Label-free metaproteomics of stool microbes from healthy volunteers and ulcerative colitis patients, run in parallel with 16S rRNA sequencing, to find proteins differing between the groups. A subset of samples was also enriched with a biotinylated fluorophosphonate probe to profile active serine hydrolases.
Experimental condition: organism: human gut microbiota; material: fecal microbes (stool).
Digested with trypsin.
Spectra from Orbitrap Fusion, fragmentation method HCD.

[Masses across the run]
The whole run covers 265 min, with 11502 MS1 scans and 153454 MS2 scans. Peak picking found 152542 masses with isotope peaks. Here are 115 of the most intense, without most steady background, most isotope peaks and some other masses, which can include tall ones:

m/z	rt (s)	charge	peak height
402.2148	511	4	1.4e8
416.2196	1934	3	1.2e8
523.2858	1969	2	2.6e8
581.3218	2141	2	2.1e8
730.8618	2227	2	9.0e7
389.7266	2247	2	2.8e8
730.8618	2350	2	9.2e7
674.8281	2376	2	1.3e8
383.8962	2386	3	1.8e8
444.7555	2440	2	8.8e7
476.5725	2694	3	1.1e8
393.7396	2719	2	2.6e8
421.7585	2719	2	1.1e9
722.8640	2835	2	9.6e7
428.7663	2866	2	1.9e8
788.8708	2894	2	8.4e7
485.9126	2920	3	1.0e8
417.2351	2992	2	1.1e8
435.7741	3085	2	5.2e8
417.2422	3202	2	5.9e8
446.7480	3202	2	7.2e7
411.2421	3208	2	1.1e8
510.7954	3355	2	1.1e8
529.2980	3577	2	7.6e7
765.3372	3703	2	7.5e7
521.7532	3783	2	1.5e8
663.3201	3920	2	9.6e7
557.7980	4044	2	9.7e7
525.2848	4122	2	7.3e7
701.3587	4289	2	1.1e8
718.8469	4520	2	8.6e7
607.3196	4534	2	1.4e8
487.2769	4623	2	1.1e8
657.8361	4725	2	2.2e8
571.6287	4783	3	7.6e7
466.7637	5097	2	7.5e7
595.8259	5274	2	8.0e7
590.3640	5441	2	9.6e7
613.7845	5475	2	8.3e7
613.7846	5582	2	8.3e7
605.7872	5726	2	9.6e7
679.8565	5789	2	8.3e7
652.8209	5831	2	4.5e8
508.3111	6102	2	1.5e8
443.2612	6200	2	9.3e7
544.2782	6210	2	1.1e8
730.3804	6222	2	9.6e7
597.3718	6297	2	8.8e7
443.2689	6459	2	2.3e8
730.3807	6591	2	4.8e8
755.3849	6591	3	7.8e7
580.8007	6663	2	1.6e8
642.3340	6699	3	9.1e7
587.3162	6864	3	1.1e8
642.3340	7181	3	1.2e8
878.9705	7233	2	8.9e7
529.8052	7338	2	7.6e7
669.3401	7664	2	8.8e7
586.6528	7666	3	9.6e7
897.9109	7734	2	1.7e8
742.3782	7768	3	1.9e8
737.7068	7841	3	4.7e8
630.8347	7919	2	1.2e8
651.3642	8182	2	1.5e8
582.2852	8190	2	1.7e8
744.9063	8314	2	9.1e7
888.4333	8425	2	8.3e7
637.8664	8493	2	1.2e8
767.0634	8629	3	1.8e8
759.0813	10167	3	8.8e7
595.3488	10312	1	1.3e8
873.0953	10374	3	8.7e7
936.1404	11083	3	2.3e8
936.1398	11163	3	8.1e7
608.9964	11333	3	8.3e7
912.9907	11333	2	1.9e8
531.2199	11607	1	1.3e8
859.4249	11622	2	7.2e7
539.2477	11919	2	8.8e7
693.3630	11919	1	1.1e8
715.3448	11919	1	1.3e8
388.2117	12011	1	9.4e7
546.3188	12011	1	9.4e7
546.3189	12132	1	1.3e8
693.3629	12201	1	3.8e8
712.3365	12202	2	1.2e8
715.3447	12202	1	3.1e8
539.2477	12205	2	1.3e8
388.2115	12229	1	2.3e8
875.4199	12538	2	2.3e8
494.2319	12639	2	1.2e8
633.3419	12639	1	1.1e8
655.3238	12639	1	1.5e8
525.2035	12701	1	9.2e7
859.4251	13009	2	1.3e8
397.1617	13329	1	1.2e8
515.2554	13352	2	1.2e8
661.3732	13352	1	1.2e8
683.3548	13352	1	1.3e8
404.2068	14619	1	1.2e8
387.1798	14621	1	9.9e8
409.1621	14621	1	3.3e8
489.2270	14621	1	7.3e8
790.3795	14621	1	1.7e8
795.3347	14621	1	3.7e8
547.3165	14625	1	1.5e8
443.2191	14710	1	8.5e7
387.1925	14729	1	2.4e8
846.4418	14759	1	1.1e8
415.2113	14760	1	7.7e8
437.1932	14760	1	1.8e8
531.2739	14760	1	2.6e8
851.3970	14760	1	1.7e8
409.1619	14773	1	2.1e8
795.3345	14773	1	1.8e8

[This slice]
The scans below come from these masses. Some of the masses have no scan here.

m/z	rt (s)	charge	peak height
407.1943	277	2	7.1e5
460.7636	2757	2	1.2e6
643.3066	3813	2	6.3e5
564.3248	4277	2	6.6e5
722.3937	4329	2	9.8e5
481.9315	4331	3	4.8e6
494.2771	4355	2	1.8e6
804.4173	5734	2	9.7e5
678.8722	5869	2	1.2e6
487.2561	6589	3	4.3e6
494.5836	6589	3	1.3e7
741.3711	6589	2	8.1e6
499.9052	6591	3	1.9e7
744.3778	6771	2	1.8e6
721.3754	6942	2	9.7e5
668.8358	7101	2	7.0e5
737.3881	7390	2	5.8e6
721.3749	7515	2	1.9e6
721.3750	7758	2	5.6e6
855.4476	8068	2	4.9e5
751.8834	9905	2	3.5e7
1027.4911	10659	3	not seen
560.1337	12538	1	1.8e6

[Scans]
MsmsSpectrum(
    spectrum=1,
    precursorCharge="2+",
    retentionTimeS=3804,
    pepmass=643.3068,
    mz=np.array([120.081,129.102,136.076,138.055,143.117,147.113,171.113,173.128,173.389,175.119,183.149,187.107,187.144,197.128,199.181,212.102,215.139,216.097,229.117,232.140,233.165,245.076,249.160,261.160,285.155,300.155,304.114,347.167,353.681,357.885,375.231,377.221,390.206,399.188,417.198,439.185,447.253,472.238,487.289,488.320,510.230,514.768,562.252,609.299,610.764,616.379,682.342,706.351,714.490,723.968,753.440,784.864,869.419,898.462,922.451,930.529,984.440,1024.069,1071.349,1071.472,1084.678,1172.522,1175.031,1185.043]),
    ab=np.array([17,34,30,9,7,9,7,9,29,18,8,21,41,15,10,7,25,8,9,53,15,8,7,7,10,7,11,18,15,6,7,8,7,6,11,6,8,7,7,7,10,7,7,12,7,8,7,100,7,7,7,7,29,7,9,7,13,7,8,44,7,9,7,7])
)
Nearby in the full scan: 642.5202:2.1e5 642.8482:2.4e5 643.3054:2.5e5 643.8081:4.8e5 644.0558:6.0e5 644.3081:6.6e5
Assigned peaks: 175.119 (y1); 232.140 (y2); 347.167 (y3); 510.230 (y4); 609.299 (y5); 706.351 (y6); 353.681 (y6++); 869.419 (y7); 984.440 (y8); 1071.472 (y9); 1172.522 (y10); 215.139 (b2); 417.198 (b4); 197.128 (b2-H2O); 399.188 (b4-H2O); 562.252 (b5-H2O); 187.144 (a2); 304.114 (internal TSD); 136.076 (imm Y)
Putative IDs:
1. LTSDYPVYDGR (confidence 0.99)

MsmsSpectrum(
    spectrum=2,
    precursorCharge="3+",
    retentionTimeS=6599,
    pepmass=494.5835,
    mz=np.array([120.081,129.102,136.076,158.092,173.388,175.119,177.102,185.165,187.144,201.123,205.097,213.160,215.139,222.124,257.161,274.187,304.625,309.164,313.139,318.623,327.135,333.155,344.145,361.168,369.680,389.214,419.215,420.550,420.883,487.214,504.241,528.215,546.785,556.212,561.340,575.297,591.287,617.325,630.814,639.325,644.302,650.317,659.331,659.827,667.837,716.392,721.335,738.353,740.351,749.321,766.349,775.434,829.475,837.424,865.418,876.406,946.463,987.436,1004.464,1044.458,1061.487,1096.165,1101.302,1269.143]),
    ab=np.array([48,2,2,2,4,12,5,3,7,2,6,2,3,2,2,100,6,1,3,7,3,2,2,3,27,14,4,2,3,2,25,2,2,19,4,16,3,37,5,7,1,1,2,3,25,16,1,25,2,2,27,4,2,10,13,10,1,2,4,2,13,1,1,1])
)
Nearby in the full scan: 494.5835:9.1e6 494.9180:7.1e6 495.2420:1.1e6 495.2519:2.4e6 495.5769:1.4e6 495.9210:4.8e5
Assigned peaks: -
Putative IDs: not identified

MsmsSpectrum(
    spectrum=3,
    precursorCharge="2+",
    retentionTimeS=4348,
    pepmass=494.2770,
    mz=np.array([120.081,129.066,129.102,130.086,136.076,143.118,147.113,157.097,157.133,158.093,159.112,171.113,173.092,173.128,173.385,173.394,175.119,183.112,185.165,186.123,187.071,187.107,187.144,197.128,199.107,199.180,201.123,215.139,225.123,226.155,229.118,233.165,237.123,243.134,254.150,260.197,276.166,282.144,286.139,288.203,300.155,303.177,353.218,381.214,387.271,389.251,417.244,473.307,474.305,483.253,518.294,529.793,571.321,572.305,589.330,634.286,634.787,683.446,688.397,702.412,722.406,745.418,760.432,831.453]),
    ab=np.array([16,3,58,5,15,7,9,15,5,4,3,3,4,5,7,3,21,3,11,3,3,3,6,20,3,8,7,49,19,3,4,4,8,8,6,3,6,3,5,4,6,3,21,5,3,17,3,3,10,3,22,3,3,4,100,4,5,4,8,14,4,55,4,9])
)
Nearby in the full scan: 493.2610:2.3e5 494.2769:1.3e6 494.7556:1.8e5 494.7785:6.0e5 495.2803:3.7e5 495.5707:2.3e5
Assigned peaks: 175.119 (y1); 288.203 (y2); 387.271 (y3); 474.305 (y4); 589.330 (y5); 702.412 (y6); 831.453 (y7); 157.097 (b2); 286.139 (b3); 158.093 (y1-NH3); 571.321 (y5-H2O); 572.305 (y5-NH3); 381.214 (b4-H2O); 129.102 (a2)
Putative IDs:
1. GVELDSVLR (confidence 0.99)

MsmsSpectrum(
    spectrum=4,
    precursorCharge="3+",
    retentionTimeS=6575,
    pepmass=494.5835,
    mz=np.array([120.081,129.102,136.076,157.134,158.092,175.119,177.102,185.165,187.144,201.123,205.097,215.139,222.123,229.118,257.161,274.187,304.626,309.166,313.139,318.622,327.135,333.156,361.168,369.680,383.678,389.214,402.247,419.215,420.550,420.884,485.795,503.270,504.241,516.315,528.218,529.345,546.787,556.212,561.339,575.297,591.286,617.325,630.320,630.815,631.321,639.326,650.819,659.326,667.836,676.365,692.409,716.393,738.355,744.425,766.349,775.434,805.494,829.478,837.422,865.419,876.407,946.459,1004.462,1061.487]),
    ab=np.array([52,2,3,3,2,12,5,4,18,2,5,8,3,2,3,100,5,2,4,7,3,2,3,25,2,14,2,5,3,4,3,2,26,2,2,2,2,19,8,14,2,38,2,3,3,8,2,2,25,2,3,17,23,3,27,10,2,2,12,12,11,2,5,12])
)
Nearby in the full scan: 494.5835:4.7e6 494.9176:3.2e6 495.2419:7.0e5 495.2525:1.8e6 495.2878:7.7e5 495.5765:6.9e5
Assigned peaks: -
Putative IDs: none found

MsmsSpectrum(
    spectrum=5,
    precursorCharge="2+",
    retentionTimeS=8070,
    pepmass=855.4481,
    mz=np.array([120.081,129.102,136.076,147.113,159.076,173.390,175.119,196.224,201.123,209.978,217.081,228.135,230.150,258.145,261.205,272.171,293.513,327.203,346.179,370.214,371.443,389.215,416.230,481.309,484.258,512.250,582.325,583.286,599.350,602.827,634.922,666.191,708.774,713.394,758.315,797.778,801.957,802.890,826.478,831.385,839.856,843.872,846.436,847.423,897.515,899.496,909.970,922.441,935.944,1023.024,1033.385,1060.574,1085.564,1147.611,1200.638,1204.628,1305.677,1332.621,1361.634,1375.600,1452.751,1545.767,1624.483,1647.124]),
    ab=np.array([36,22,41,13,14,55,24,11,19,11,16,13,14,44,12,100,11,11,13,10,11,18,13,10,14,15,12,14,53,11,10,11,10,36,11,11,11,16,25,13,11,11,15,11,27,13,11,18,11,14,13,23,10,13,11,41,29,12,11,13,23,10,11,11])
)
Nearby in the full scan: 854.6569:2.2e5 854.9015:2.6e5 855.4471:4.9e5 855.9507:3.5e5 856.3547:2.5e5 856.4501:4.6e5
Assigned peaks: 147.113 (y1); 389.215 (y4); 599.350 (y6); 713.394 (y7); 826.478 (y8); 897.515 (y9); 1060.574 (y10); 1147.611 (y11); 1204.628 (y12); 1305.677 (y13); 1452.751 (y14); 159.076 (b2); 258.145 (b3); 129.102 (y1-H2O); 201.123 (y2-NH3); 582.325 (y6-NH3); 1545.767 (b16-H2O); 230.150 (a3); 846.436 (parent-H2O++); 228.135 (internal IN); 120.081 (imm F); 136.076 (imm Y)
Putative IDs:
1. TGVFTGSYAINPINGAK (confidence 0.99)

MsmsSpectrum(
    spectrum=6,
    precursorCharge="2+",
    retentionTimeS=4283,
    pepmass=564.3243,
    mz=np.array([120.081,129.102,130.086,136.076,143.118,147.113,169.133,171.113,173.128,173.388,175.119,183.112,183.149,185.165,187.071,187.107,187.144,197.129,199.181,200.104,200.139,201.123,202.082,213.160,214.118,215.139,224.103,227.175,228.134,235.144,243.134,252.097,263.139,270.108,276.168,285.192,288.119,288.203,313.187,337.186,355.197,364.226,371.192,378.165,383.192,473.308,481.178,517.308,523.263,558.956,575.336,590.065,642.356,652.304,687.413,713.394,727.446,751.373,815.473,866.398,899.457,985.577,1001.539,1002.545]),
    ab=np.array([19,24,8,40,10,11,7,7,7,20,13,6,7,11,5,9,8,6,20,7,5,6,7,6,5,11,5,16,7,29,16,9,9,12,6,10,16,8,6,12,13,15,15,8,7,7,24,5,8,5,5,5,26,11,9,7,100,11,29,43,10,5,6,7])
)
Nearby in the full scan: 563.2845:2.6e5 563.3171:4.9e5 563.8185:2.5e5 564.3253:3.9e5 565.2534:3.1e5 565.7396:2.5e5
Assigned peaks: 175.119 (y1); 288.203 (y2); 517.308 (y4); 727.446 (y6); 364.226 (y6++); 187.071 (b2); 288.119 (b3); 270.108 (b3-H2O); 383.192 (b4-H2O)
Putative IDs:
1. EGTIPLQTLR (confidence 0.99)

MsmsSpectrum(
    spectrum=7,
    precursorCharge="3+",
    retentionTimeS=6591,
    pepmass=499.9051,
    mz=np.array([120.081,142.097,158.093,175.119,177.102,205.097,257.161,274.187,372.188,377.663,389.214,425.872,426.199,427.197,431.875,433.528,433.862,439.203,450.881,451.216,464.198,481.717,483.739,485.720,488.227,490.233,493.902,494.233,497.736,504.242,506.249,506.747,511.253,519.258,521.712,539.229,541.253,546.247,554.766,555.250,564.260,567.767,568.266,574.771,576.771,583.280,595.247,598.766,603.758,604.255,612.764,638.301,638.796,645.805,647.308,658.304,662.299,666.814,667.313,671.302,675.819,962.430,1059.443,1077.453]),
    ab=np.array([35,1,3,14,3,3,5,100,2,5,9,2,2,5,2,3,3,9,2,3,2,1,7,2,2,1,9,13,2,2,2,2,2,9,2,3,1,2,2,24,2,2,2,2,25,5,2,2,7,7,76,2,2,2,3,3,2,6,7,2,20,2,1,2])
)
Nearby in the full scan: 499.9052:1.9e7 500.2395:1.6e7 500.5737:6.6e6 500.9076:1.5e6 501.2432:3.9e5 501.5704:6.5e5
Assigned peaks: 175.119 (y1); 274.187 (y2); 389.214 (y3); 511.253 (y9++); 554.766 (y10++); 583.280 (y11++); 647.308 (y12++); 431.875 (y12+++); 675.819 (y13++); 450.881 (y13+++); 205.097 (b2); 158.093 (y1-NH3); 257.161 (y2-NH3); 372.188 (y3-NH3); 574.771 (y11-NH3++); 638.301 (y12-H2O++); 638.796 (y12-NH3++); 666.814 (y13-H2O++); 177.102 (a2); 493.902 (parent-H2O+++); 494.233 (parent-NH3+++); 120.081 (imm F); 451.216 (y13+++ 13C); 667.313 (y13-H2O++ 13C)
Putative IDs:
1. FGQGSGPIVLDDVR, carrying a calcium ion in place of two protons (+37.947 Da) at an undetermined site (confidence 0.90)

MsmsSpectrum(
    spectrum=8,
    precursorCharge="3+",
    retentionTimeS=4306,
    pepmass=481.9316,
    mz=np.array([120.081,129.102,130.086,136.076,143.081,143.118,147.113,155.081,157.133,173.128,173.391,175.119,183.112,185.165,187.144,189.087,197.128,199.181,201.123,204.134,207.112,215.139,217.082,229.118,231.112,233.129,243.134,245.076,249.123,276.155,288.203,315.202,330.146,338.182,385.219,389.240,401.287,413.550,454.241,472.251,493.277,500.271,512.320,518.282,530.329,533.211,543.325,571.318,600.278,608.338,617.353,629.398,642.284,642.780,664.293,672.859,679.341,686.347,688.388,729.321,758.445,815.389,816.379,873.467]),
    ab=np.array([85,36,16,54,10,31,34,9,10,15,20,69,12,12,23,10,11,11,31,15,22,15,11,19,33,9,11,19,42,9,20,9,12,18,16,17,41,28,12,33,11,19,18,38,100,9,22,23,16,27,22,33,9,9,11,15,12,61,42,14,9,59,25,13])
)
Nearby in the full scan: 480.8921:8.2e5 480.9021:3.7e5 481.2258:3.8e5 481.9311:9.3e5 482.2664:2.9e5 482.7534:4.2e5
Assigned peaks: 175.119 (y1); 288.203 (y2); 401.287 (y3); 530.329 (y4); 629.398 (y5); 315.202 (y5++); 758.445 (y6); 873.467 (y7); 385.219 (b3); 472.251 (b4); 571.318 (b5); 686.347 (b6); 815.389 (b7); 512.320 (y4-H2O); 120.081 (b2-NH3++); 454.241 (b4-H2O); 543.325 (a5)
Putative IDs:
1. RVESVDEVEIIR (confidence 0.99)

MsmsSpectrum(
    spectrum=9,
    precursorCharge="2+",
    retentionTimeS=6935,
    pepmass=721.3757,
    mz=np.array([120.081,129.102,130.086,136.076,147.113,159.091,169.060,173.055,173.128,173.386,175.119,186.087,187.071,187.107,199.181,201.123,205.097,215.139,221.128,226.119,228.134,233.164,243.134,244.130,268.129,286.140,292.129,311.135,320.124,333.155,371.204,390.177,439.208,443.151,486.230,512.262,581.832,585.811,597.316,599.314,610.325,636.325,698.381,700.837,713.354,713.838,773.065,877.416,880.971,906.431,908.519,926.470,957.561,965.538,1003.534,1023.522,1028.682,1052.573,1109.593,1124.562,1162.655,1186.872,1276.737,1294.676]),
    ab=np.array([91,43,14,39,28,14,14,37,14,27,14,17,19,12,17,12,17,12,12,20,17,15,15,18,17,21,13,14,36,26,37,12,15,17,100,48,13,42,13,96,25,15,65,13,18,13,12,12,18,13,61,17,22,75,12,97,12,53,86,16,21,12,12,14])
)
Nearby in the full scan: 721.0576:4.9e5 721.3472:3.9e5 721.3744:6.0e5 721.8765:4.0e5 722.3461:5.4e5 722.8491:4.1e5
Assigned peaks: 175.119 (y1); 371.204 (y3); 486.230 (y4); 599.314 (y5); 698.381 (y6); 908.519 (y8); 965.538 (y9); 1052.573 (y10); 1109.593 (y11); 1294.676 (y13); 205.097 (b2); 333.155 (b3); 390.177 (b4); 610.325 (y12-H2O++); 186.087 (internal GQ); 120.081 (imm F)
Putative IDs:
1. FGQGSGPIVLDD(-18.01)VR (confidence 0.85)

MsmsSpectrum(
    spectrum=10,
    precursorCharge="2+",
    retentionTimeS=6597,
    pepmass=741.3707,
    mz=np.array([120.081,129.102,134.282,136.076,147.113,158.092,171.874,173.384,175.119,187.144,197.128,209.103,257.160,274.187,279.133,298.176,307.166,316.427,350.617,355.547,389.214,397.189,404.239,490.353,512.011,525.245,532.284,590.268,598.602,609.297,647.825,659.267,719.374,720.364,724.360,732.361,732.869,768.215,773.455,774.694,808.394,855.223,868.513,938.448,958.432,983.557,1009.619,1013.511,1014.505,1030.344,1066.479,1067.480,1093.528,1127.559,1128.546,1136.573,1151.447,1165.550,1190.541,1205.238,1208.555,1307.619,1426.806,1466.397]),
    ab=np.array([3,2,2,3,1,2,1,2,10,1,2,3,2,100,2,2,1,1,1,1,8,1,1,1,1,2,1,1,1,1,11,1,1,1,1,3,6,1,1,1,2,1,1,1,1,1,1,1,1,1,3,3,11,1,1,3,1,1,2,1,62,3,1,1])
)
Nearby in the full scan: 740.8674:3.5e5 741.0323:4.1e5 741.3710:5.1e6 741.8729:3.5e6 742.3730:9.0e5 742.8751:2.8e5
Assigned peaks: -
Putative IDs: none found

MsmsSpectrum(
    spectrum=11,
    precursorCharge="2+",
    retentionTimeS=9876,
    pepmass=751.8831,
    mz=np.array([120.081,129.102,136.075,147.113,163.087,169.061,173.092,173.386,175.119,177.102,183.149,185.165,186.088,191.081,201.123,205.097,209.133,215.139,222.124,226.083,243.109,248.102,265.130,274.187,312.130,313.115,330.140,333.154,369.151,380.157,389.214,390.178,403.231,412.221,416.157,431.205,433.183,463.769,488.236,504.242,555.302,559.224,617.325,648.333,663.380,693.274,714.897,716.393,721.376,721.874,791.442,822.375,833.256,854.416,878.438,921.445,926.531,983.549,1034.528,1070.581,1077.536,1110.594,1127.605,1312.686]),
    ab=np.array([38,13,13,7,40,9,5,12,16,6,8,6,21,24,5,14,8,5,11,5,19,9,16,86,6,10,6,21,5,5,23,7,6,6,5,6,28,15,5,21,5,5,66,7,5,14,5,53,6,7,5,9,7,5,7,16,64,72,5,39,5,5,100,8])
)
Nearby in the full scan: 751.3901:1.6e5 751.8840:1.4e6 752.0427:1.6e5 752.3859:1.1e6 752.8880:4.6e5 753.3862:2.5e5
Relative to scan 7, this peptide measures about 5.06 Da heavier. The peaks in common include that scan's y1, y2 and y3.
Assigned peaks: 175.119 (y1); 274.187 (y2); 389.214 (y3); 504.242 (y4); 617.325 (y5); 716.393 (y6); 926.531 (y8); 463.769 (y8++); 983.549 (y9); 1070.581 (y10); 1127.605 (y11); 1312.686 (y13); 191.081 (b1); 248.102 (b2); 433.183 (b4); 555.302 (y11-H2O++); 648.333 (y13-NH3++); 416.157 (b4-NH3); 559.224 (b6-H2O); 163.087 (a1); 186.088 (internal GQ); 243.109 (internal GQG); 330.140 (internal GQGS); 120.081 (imm F)
Putative IDs:
1. (+43.01)-FGQGSGPIVLDDVR (confidence 0.85)

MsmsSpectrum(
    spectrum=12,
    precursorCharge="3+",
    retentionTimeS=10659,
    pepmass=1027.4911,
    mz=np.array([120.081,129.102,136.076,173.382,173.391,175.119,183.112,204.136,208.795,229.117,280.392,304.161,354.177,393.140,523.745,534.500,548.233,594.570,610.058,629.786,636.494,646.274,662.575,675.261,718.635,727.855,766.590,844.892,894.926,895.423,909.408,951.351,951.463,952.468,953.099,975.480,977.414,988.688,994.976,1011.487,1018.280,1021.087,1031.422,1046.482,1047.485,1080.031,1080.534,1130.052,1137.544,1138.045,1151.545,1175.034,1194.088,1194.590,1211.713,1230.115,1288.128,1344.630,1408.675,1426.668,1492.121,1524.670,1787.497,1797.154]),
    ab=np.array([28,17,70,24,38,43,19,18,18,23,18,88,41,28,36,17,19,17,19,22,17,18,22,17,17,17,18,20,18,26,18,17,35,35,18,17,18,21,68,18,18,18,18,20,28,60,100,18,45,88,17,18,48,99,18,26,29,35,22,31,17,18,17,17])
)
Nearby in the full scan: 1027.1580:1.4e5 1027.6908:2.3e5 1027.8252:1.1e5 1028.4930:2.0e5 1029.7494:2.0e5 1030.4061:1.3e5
Assigned peaks: 175.119 (y1); 304.161 (y2); 548.233 (y4); 1046.482 (y9); 523.745 (y9++); 629.786 (y11++); 894.926 (y16++); 951.463 (y17++); 994.976 (y18++); 1080.031 (y20++); 1137.544 (y21++); 1194.088 (y22++); 229.117 (b2); 977.414 (b9); 727.855 (y13-H2O++); 675.261 (b6-NH3); 393.140 (internal DYN); 136.076 (imm Y); 895.423 (y16++ 13C); 1047.485 (y9 13C); 1080.534 (y20++ 13C); 1138.045 (y21++ 13C); 1194.590 (y22++ 13C)
Putative IDs:
1. IDYNDALDGISLTNTITPDGLGRDEDER selected as M+2 (confidence 0.90)

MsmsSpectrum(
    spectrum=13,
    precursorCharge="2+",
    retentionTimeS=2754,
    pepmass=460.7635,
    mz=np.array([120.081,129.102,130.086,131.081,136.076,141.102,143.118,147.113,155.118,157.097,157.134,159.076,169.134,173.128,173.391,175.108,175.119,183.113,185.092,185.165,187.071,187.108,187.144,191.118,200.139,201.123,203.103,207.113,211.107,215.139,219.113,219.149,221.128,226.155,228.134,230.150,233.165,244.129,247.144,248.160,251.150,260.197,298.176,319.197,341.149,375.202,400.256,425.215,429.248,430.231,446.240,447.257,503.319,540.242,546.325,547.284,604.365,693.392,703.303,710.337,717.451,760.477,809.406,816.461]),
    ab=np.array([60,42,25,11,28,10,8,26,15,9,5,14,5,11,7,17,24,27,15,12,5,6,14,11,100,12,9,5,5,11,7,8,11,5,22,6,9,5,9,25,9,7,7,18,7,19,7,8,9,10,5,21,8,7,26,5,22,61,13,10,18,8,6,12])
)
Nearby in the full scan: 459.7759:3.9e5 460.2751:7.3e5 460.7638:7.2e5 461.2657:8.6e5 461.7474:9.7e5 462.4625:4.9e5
Assigned peaks: 147.113 (y1); 248.160 (y2); 319.197 (y3); 447.257 (y4); 546.325 (y5); 693.392 (y6); 228.134 (b2); 375.202 (b3); 129.102 (y1-H2O); 130.086 (y1-NH3); 230.150 (y2-H2O); 429.248 (y4-H2O); 430.231 (y4-NH3); 211.107 (b2-NH3); 200.139 (a2); 219.149 (internal FV-CO); 247.144 (internal FV); 446.240 (internal FVQA); 120.081 (imm F)
Putative IDs:
1. NLFVQATK (confidence 0.95)

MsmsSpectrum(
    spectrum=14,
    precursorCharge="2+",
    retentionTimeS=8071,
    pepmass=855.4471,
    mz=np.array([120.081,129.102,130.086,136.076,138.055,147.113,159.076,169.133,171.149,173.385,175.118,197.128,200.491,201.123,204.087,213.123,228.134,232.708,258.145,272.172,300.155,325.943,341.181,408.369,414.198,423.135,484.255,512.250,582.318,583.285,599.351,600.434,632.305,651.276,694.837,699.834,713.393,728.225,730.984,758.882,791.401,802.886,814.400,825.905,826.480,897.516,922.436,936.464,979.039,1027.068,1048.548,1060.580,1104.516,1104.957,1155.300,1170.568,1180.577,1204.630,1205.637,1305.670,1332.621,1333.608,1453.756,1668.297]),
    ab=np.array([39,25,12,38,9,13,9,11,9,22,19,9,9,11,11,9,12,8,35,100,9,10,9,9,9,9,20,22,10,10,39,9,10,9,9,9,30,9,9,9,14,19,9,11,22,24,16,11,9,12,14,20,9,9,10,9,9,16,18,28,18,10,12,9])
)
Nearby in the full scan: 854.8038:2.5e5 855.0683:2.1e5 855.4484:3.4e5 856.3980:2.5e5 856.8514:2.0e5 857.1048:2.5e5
The same precursor as scan 5 and at about the same time. Shared peaks include that scan's y1, y6, y7, y8, y9, y10, y12 and y13.
Assigned peaks: 147.113 (y1); 599.351 (y6); 713.393 (y7); 826.480 (y8); 897.516 (y9); 1060.580 (y10); 1204.630 (y12); 1305.670 (y13); 159.076 (b2); 258.145 (b3); 129.102 (y1-H2O); 130.086 (y1-NH3); 201.123 (y2-NH3); 632.305 (b7-H2O); 120.081 (imm F); 136.076 (imm Y); 1205.637 (y12 13C)
Putative IDs:
1. TGVFTGSYAINPINGAK (confidence 0.99)

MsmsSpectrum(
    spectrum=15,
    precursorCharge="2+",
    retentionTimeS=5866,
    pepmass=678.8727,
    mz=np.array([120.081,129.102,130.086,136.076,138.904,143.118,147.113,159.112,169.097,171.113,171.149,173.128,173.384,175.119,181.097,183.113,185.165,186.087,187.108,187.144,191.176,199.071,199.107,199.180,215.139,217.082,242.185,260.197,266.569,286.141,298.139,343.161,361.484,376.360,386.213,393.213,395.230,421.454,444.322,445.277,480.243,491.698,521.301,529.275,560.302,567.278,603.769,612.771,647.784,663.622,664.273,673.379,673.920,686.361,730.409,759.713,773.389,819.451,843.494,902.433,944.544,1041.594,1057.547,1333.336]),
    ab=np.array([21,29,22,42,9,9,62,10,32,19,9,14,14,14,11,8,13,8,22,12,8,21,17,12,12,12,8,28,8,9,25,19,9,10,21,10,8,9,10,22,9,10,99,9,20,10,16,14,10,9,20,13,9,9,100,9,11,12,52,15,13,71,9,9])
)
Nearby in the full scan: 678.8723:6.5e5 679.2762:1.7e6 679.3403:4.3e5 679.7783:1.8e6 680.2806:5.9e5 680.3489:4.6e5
Assigned peaks: 147.113 (y1); 260.197 (y2); 445.277 (y4); 560.302 (y5); 730.409 (y7); 843.494 (y8); 944.544 (y9); 1041.594 (y10); 521.301 (y10++); 187.108 (b2); 129.102 (y1-H2O); 130.086 (y1-NH3); 242.185 (y2-H2O); 169.097 (b2-H2O); 298.139 (b3-H2O); 159.112 (a2); 143.118 (internal LG-CO); 171.113 (internal LG); 181.097 (internal PT-H2O); 186.087 (internal AN); 187.144 (internal TL-CO); 199.071 (internal SE-H2O); 199.107 (internal PT); 215.139 (internal TL); 217.082 (internal SE); 286.141 (internal GLD)
Putative IDs:
1. VSEPTLGLDANIK (confidence 0.99)

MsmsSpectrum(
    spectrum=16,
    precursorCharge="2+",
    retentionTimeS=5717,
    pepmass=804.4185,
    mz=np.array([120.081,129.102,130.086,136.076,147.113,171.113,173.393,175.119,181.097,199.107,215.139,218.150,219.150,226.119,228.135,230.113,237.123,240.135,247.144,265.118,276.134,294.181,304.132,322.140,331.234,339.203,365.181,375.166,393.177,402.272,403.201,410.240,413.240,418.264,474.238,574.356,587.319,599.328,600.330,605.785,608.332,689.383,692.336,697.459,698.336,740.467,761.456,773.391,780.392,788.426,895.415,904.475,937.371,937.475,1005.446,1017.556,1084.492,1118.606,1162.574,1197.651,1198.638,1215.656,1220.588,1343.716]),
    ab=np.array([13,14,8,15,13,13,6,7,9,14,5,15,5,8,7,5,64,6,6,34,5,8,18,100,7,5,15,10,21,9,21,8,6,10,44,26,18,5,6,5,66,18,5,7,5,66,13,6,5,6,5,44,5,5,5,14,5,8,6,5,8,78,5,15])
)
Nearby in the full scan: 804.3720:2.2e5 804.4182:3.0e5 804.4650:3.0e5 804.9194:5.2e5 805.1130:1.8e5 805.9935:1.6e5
Assigned peaks: 147.113 (y1); 218.150 (y2); 331.234 (y3); 418.264 (y4); 574.356 (y6); 689.383 (y7); 904.475 (y9); 1017.556 (y10); 1118.606 (y11); 1215.656 (y12); 608.332 (y12++); 1343.716 (y14); 265.118 (b2); 322.140 (b3); 393.177 (b4); 129.102 (y1-H2O); 130.086 (y1-NH3); 1197.651 (y12-H2O); 1198.638 (y12-NH3); 599.328 (y12-H2O++); 304.132 (b3-H2O); 375.166 (b4-H2O); 237.123 (a2); 365.181 (a4); 171.113 (internal PT-CO); 181.097 (internal PT-H2O); 199.107 (internal PT); 215.139 (internal TI); 226.119 (internal GAP); 413.240 (internal PTIT); 136.076 (imm Y)
Putative IDs:
1. TYGAPTITNDGVSIAK (confidence 0.99)

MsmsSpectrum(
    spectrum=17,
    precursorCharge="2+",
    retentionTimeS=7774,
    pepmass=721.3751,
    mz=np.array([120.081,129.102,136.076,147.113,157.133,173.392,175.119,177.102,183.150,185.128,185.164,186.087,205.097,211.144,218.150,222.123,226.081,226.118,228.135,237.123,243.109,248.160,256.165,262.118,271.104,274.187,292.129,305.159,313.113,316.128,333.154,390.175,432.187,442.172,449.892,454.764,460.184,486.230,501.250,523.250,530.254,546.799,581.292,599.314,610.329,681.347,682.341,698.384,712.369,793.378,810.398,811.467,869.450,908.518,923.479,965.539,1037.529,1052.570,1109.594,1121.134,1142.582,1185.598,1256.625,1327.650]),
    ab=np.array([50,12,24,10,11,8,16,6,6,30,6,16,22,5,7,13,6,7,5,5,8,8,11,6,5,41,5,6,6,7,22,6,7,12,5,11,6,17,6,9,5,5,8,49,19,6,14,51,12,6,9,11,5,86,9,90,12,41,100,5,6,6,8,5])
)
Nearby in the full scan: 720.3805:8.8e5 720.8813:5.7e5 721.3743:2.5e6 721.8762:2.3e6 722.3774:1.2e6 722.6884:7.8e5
Assigned peaks: 175.119 (y1); 274.187 (y2); 486.230 (y4); 599.314 (y5); 698.384 (y6); 811.467 (y7); 908.518 (y8); 454.764 (y8++); 965.539 (y9); 1052.570 (y10); 1109.594 (y11); 205.097 (b2); 333.154 (b3); 390.175 (b4); 610.329 (y12-H2O++); 316.128 (b3-NH3); 460.184 (b5-NH3); 177.102 (a2); 305.159 (a3); 712.369 (parent-H2O++); 183.150 (internal PI-CO); 186.087 (internal GQ); 211.144 (internal PI); 243.109 (internal GQG); 120.081 (imm F)
Putative IDs:
1. FGQGSGPIVLD(-18.01)DVR (confidence 0.45)
2. FGQGSGPIVLDD(-18.01)VR (confidence 0.45)
The peaks do not settle the modification site.

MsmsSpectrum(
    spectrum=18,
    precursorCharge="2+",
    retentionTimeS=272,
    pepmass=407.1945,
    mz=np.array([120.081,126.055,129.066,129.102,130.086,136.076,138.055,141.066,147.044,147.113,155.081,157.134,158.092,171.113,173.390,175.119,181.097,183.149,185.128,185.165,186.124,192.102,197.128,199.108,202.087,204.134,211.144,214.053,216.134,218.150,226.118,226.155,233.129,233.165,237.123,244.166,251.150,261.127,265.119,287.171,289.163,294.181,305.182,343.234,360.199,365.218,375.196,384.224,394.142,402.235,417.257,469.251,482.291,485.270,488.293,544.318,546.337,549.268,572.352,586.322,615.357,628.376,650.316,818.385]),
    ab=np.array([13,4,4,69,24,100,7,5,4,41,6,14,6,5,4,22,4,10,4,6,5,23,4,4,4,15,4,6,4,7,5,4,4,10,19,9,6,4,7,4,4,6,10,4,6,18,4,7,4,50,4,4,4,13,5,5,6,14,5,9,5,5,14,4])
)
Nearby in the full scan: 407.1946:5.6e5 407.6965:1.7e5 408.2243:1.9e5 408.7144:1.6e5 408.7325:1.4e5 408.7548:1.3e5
Assigned peaks: 147.113 (y1); 204.134 (y2); 305.182 (y3); 402.235 (y4); 549.268 (y5); 650.316 (y6); 265.119 (b2); 129.102 (y1-H2O); 130.086 (y1-NH3); 186.124 (y2-H2O); 287.171 (y3-H2O); 384.224 (y4-H2O); 485.270 (y5-CH4SO); 586.322 (y6-CH4SO); 394.142 (b3-H2O); 237.123 (a2); 375.196 (parent-CH4SO++); 171.113 (internal PT-CO); 181.097 (internal PT-H2O); 199.108 (internal PT); 136.076 (imm Y)
Putative IDs:
1. YTM(+15.99)PTGK (confidence 0.99)

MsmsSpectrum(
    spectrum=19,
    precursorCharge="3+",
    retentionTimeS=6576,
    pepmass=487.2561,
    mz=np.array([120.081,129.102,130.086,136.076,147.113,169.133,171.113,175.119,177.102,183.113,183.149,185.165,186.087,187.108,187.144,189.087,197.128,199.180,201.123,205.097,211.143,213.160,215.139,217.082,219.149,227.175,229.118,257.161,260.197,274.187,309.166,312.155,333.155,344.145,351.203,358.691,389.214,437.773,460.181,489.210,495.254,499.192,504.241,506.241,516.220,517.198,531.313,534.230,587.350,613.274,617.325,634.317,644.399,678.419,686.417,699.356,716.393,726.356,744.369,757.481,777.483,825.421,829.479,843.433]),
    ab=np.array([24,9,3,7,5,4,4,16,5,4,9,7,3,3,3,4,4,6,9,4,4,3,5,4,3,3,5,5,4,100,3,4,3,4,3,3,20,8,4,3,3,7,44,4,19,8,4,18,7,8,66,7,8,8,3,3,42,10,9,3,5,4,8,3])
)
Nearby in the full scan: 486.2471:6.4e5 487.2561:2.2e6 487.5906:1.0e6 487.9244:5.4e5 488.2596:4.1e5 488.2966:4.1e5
Relative to scan 9, this peptide measures about 18.01 Da heavier. Recurring here: that scan's b2, b3 and y1. Moved by the same mass: scan 9's y3 to 389.214, y4 to 504.241, y5 to 617.325, y6 to 716.393.
Assigned peaks: 175.119 (y1); 274.187 (y2); 389.214 (y3); 504.241 (y4); 617.325 (y5); 309.166 (y5++); 716.393 (y6); 829.479 (y7); 205.097 (b2); 333.155 (b3); 534.230 (b6); 744.369 (b8); 843.433 (b9); 257.161 (y2-NH3); 460.181 (b5-NH3); 516.220 (b6-H2O); 517.198 (b6-NH3); 613.274 (b7-H2O); 726.356 (b8-H2O); 825.421 (b9-H2O); 177.102 (a2); 183.149 (internal PI-CO); 185.165 (internal IV-CO); 186.087 (internal GQ); 201.123 (internal LD-CO); 211.143 (internal PI); 213.160 (internal IV); 229.118 (internal LD); 344.145 (internal LDD); 120.081 (imm F)
Putative IDs:
1. FGQGSGPIVLDDVR (confidence 0.99)

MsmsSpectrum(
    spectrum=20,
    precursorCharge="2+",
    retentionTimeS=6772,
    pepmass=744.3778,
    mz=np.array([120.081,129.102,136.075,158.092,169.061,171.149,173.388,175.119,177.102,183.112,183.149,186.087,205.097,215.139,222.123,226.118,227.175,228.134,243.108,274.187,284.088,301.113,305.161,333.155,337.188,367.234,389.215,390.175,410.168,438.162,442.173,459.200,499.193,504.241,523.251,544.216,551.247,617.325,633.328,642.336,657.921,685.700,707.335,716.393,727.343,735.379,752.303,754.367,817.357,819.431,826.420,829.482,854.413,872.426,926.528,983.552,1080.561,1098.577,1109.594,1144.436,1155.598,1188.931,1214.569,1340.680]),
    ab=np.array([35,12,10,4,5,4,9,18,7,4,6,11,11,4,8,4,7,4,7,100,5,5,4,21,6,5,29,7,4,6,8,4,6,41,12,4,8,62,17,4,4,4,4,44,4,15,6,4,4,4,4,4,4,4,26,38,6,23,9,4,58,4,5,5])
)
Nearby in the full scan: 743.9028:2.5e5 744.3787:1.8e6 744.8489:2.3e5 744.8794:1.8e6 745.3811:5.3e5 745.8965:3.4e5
Compared with scan 19, this peptide measures about 27.99 Da heavier. Shared peaks include that scan's b3, y1, y2, y3, y4, y5, y6 and y7.
Assigned peaks: 175.119 (y1); 274.187 (y2); 389.215 (y3); 504.241 (y4); 617.325 (y5); 716.393 (y6); 829.482 (y7); 926.528 (y8); 983.552 (y9); 1098.577 (y10); 1155.598 (y11); 642.336 (y12++); 1340.680 (y13); 205.097 (b2); 333.155 (b3); 390.175 (b4); 1214.569 (b12); 158.092 (y1-NH3); 1080.561 (y10-H2O); 633.328 (y12-H2O++); 544.216 (b6-H2O); 177.102 (a2); 305.161 (a3); 735.379 (parent-H2O++); 186.087 (internal GQ); 243.108 (internal GQG); 301.113 (internal QGS(+27.99)); 367.234 (internal GPIV); 120.081 (imm F)
Putative IDs:
1. FGQGS(+27.99)GPIVLDDVR (confidence 0.90)

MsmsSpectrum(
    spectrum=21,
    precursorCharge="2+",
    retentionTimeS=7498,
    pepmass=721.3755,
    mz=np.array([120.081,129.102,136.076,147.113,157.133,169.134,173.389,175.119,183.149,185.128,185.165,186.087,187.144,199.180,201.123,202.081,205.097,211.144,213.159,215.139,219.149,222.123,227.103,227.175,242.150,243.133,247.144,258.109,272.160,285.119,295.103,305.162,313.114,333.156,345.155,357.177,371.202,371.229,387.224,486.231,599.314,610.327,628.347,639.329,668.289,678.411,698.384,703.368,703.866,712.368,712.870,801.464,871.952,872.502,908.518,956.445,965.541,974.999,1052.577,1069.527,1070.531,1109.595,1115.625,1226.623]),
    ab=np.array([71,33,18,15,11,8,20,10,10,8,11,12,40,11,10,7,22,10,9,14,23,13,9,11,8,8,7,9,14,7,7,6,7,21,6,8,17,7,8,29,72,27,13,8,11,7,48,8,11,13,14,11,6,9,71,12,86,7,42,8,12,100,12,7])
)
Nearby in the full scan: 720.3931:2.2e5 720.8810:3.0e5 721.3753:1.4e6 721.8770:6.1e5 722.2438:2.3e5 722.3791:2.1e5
The same precursor as scan 9, but 9 min later. Recurring here: scan 9's y3, y4, y5, y6, y8, y9, y10 and y11.
Assigned peaks: 175.119 (y1); 371.202 (y3); 486.231 (y4); 599.314 (y5); 698.384 (y6); 908.518 (y8); 965.541 (y9); 1052.577 (y10); 1109.595 (y11); 205.097 (b2); 333.156 (b3); 610.327 (y12-H2O++); 639.329 (y13-NH3++); 305.162 (a3); 712.368 (parent-H2O++); 183.149 (internal PI-CO); 185.165 (internal IV-CO); 186.087 (internal GQ); 202.081 (internal GSG); 211.144 (internal PI); 213.159 (internal IV); 120.081 (imm F); 712.870 (parent-H2O++ 13C)
Putative IDs:
1. FGQGSGPIVLDD(-18.01)VR (confidence 0.85)

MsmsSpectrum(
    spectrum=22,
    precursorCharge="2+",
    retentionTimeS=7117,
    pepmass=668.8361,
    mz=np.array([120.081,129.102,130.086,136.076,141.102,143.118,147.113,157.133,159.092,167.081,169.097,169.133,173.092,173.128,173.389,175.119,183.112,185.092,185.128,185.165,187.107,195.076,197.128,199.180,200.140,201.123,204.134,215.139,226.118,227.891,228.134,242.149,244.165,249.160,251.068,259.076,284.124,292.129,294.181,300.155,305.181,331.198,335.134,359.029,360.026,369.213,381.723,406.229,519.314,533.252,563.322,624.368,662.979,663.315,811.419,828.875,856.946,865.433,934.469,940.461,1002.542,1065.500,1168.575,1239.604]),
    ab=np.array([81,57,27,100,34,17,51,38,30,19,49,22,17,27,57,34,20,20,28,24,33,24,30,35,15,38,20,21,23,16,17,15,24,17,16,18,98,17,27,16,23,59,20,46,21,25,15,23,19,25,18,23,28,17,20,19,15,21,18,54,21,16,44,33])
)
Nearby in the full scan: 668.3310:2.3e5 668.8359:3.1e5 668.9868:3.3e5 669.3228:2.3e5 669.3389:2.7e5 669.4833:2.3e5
Assigned peaks: 147.113 (y1); 204.134 (y2); 305.181 (y3); 406.229 (y4); 519.314 (y5); 811.419 (y7); 940.461 (y8); 1168.575 (y10); 1239.604 (y11); 169.097 (b2); 284.124 (b3); 129.102 (y1-H2O); 130.086 (y1-NH3); 187.107 (y2-NH3); 141.102 (a2); 300.155 (internal ADI); 136.076 (imm Y)
Putative IDs:
1. PADIEEYLTTGK (confidence 0.99)

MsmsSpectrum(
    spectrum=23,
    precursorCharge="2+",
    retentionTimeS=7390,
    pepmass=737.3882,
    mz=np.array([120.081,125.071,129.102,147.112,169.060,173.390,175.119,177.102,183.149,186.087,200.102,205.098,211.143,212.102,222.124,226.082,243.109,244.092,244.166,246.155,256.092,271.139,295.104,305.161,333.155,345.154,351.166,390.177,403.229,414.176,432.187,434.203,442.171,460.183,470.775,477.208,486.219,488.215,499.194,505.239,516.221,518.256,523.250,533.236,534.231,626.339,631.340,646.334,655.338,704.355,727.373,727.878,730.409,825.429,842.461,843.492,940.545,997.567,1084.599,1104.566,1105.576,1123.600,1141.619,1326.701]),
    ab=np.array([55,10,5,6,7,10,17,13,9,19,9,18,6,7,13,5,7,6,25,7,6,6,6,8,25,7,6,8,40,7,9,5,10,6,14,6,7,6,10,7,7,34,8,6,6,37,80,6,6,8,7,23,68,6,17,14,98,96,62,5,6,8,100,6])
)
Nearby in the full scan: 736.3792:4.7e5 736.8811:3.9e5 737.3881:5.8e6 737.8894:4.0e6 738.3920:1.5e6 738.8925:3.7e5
Assigned peaks: -
Putative IDs: not identified

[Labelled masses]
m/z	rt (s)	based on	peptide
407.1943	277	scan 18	YTM(+15.99)PTGK
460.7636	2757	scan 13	NLFVQATK
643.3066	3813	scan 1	LTSDYPVYDGR
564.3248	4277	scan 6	EGTIPLQTLR
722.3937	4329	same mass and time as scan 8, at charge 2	RVESVDEVEIIR
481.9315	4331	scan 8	RVESVDEVEIIR
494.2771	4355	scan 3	GVELDSVLR
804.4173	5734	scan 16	TYGAPTITNDGVSIAK
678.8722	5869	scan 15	VSEPTLGLDANIK
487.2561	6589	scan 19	FGQGSGPIVLDDVR
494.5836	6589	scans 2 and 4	unknown
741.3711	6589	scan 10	unknown
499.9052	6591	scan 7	FGQGSGPIVLDDVR and a calcium ion in place of two protons (+37.947 Da), position not fixed by the fragments
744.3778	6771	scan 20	FGQGS(+27.99)GPIVLDDVR
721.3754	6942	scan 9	FGQGSGPIVLDD(-18.01)VR
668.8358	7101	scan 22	PADIEEYLTTGK
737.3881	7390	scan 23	unknown
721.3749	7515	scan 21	FGQGSGPIVLDD(-18.01)VR
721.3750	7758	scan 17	FGQGSGPIVLD(-18.01)DVR (site uncertain)
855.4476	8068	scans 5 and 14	TGVFTGSYAINPINGAK
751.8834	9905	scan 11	(+43.01)-FGQGSGPIVLDDVR
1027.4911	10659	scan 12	IDYNDALDGISLTNTITPDGLGRDEDER selected as M+2
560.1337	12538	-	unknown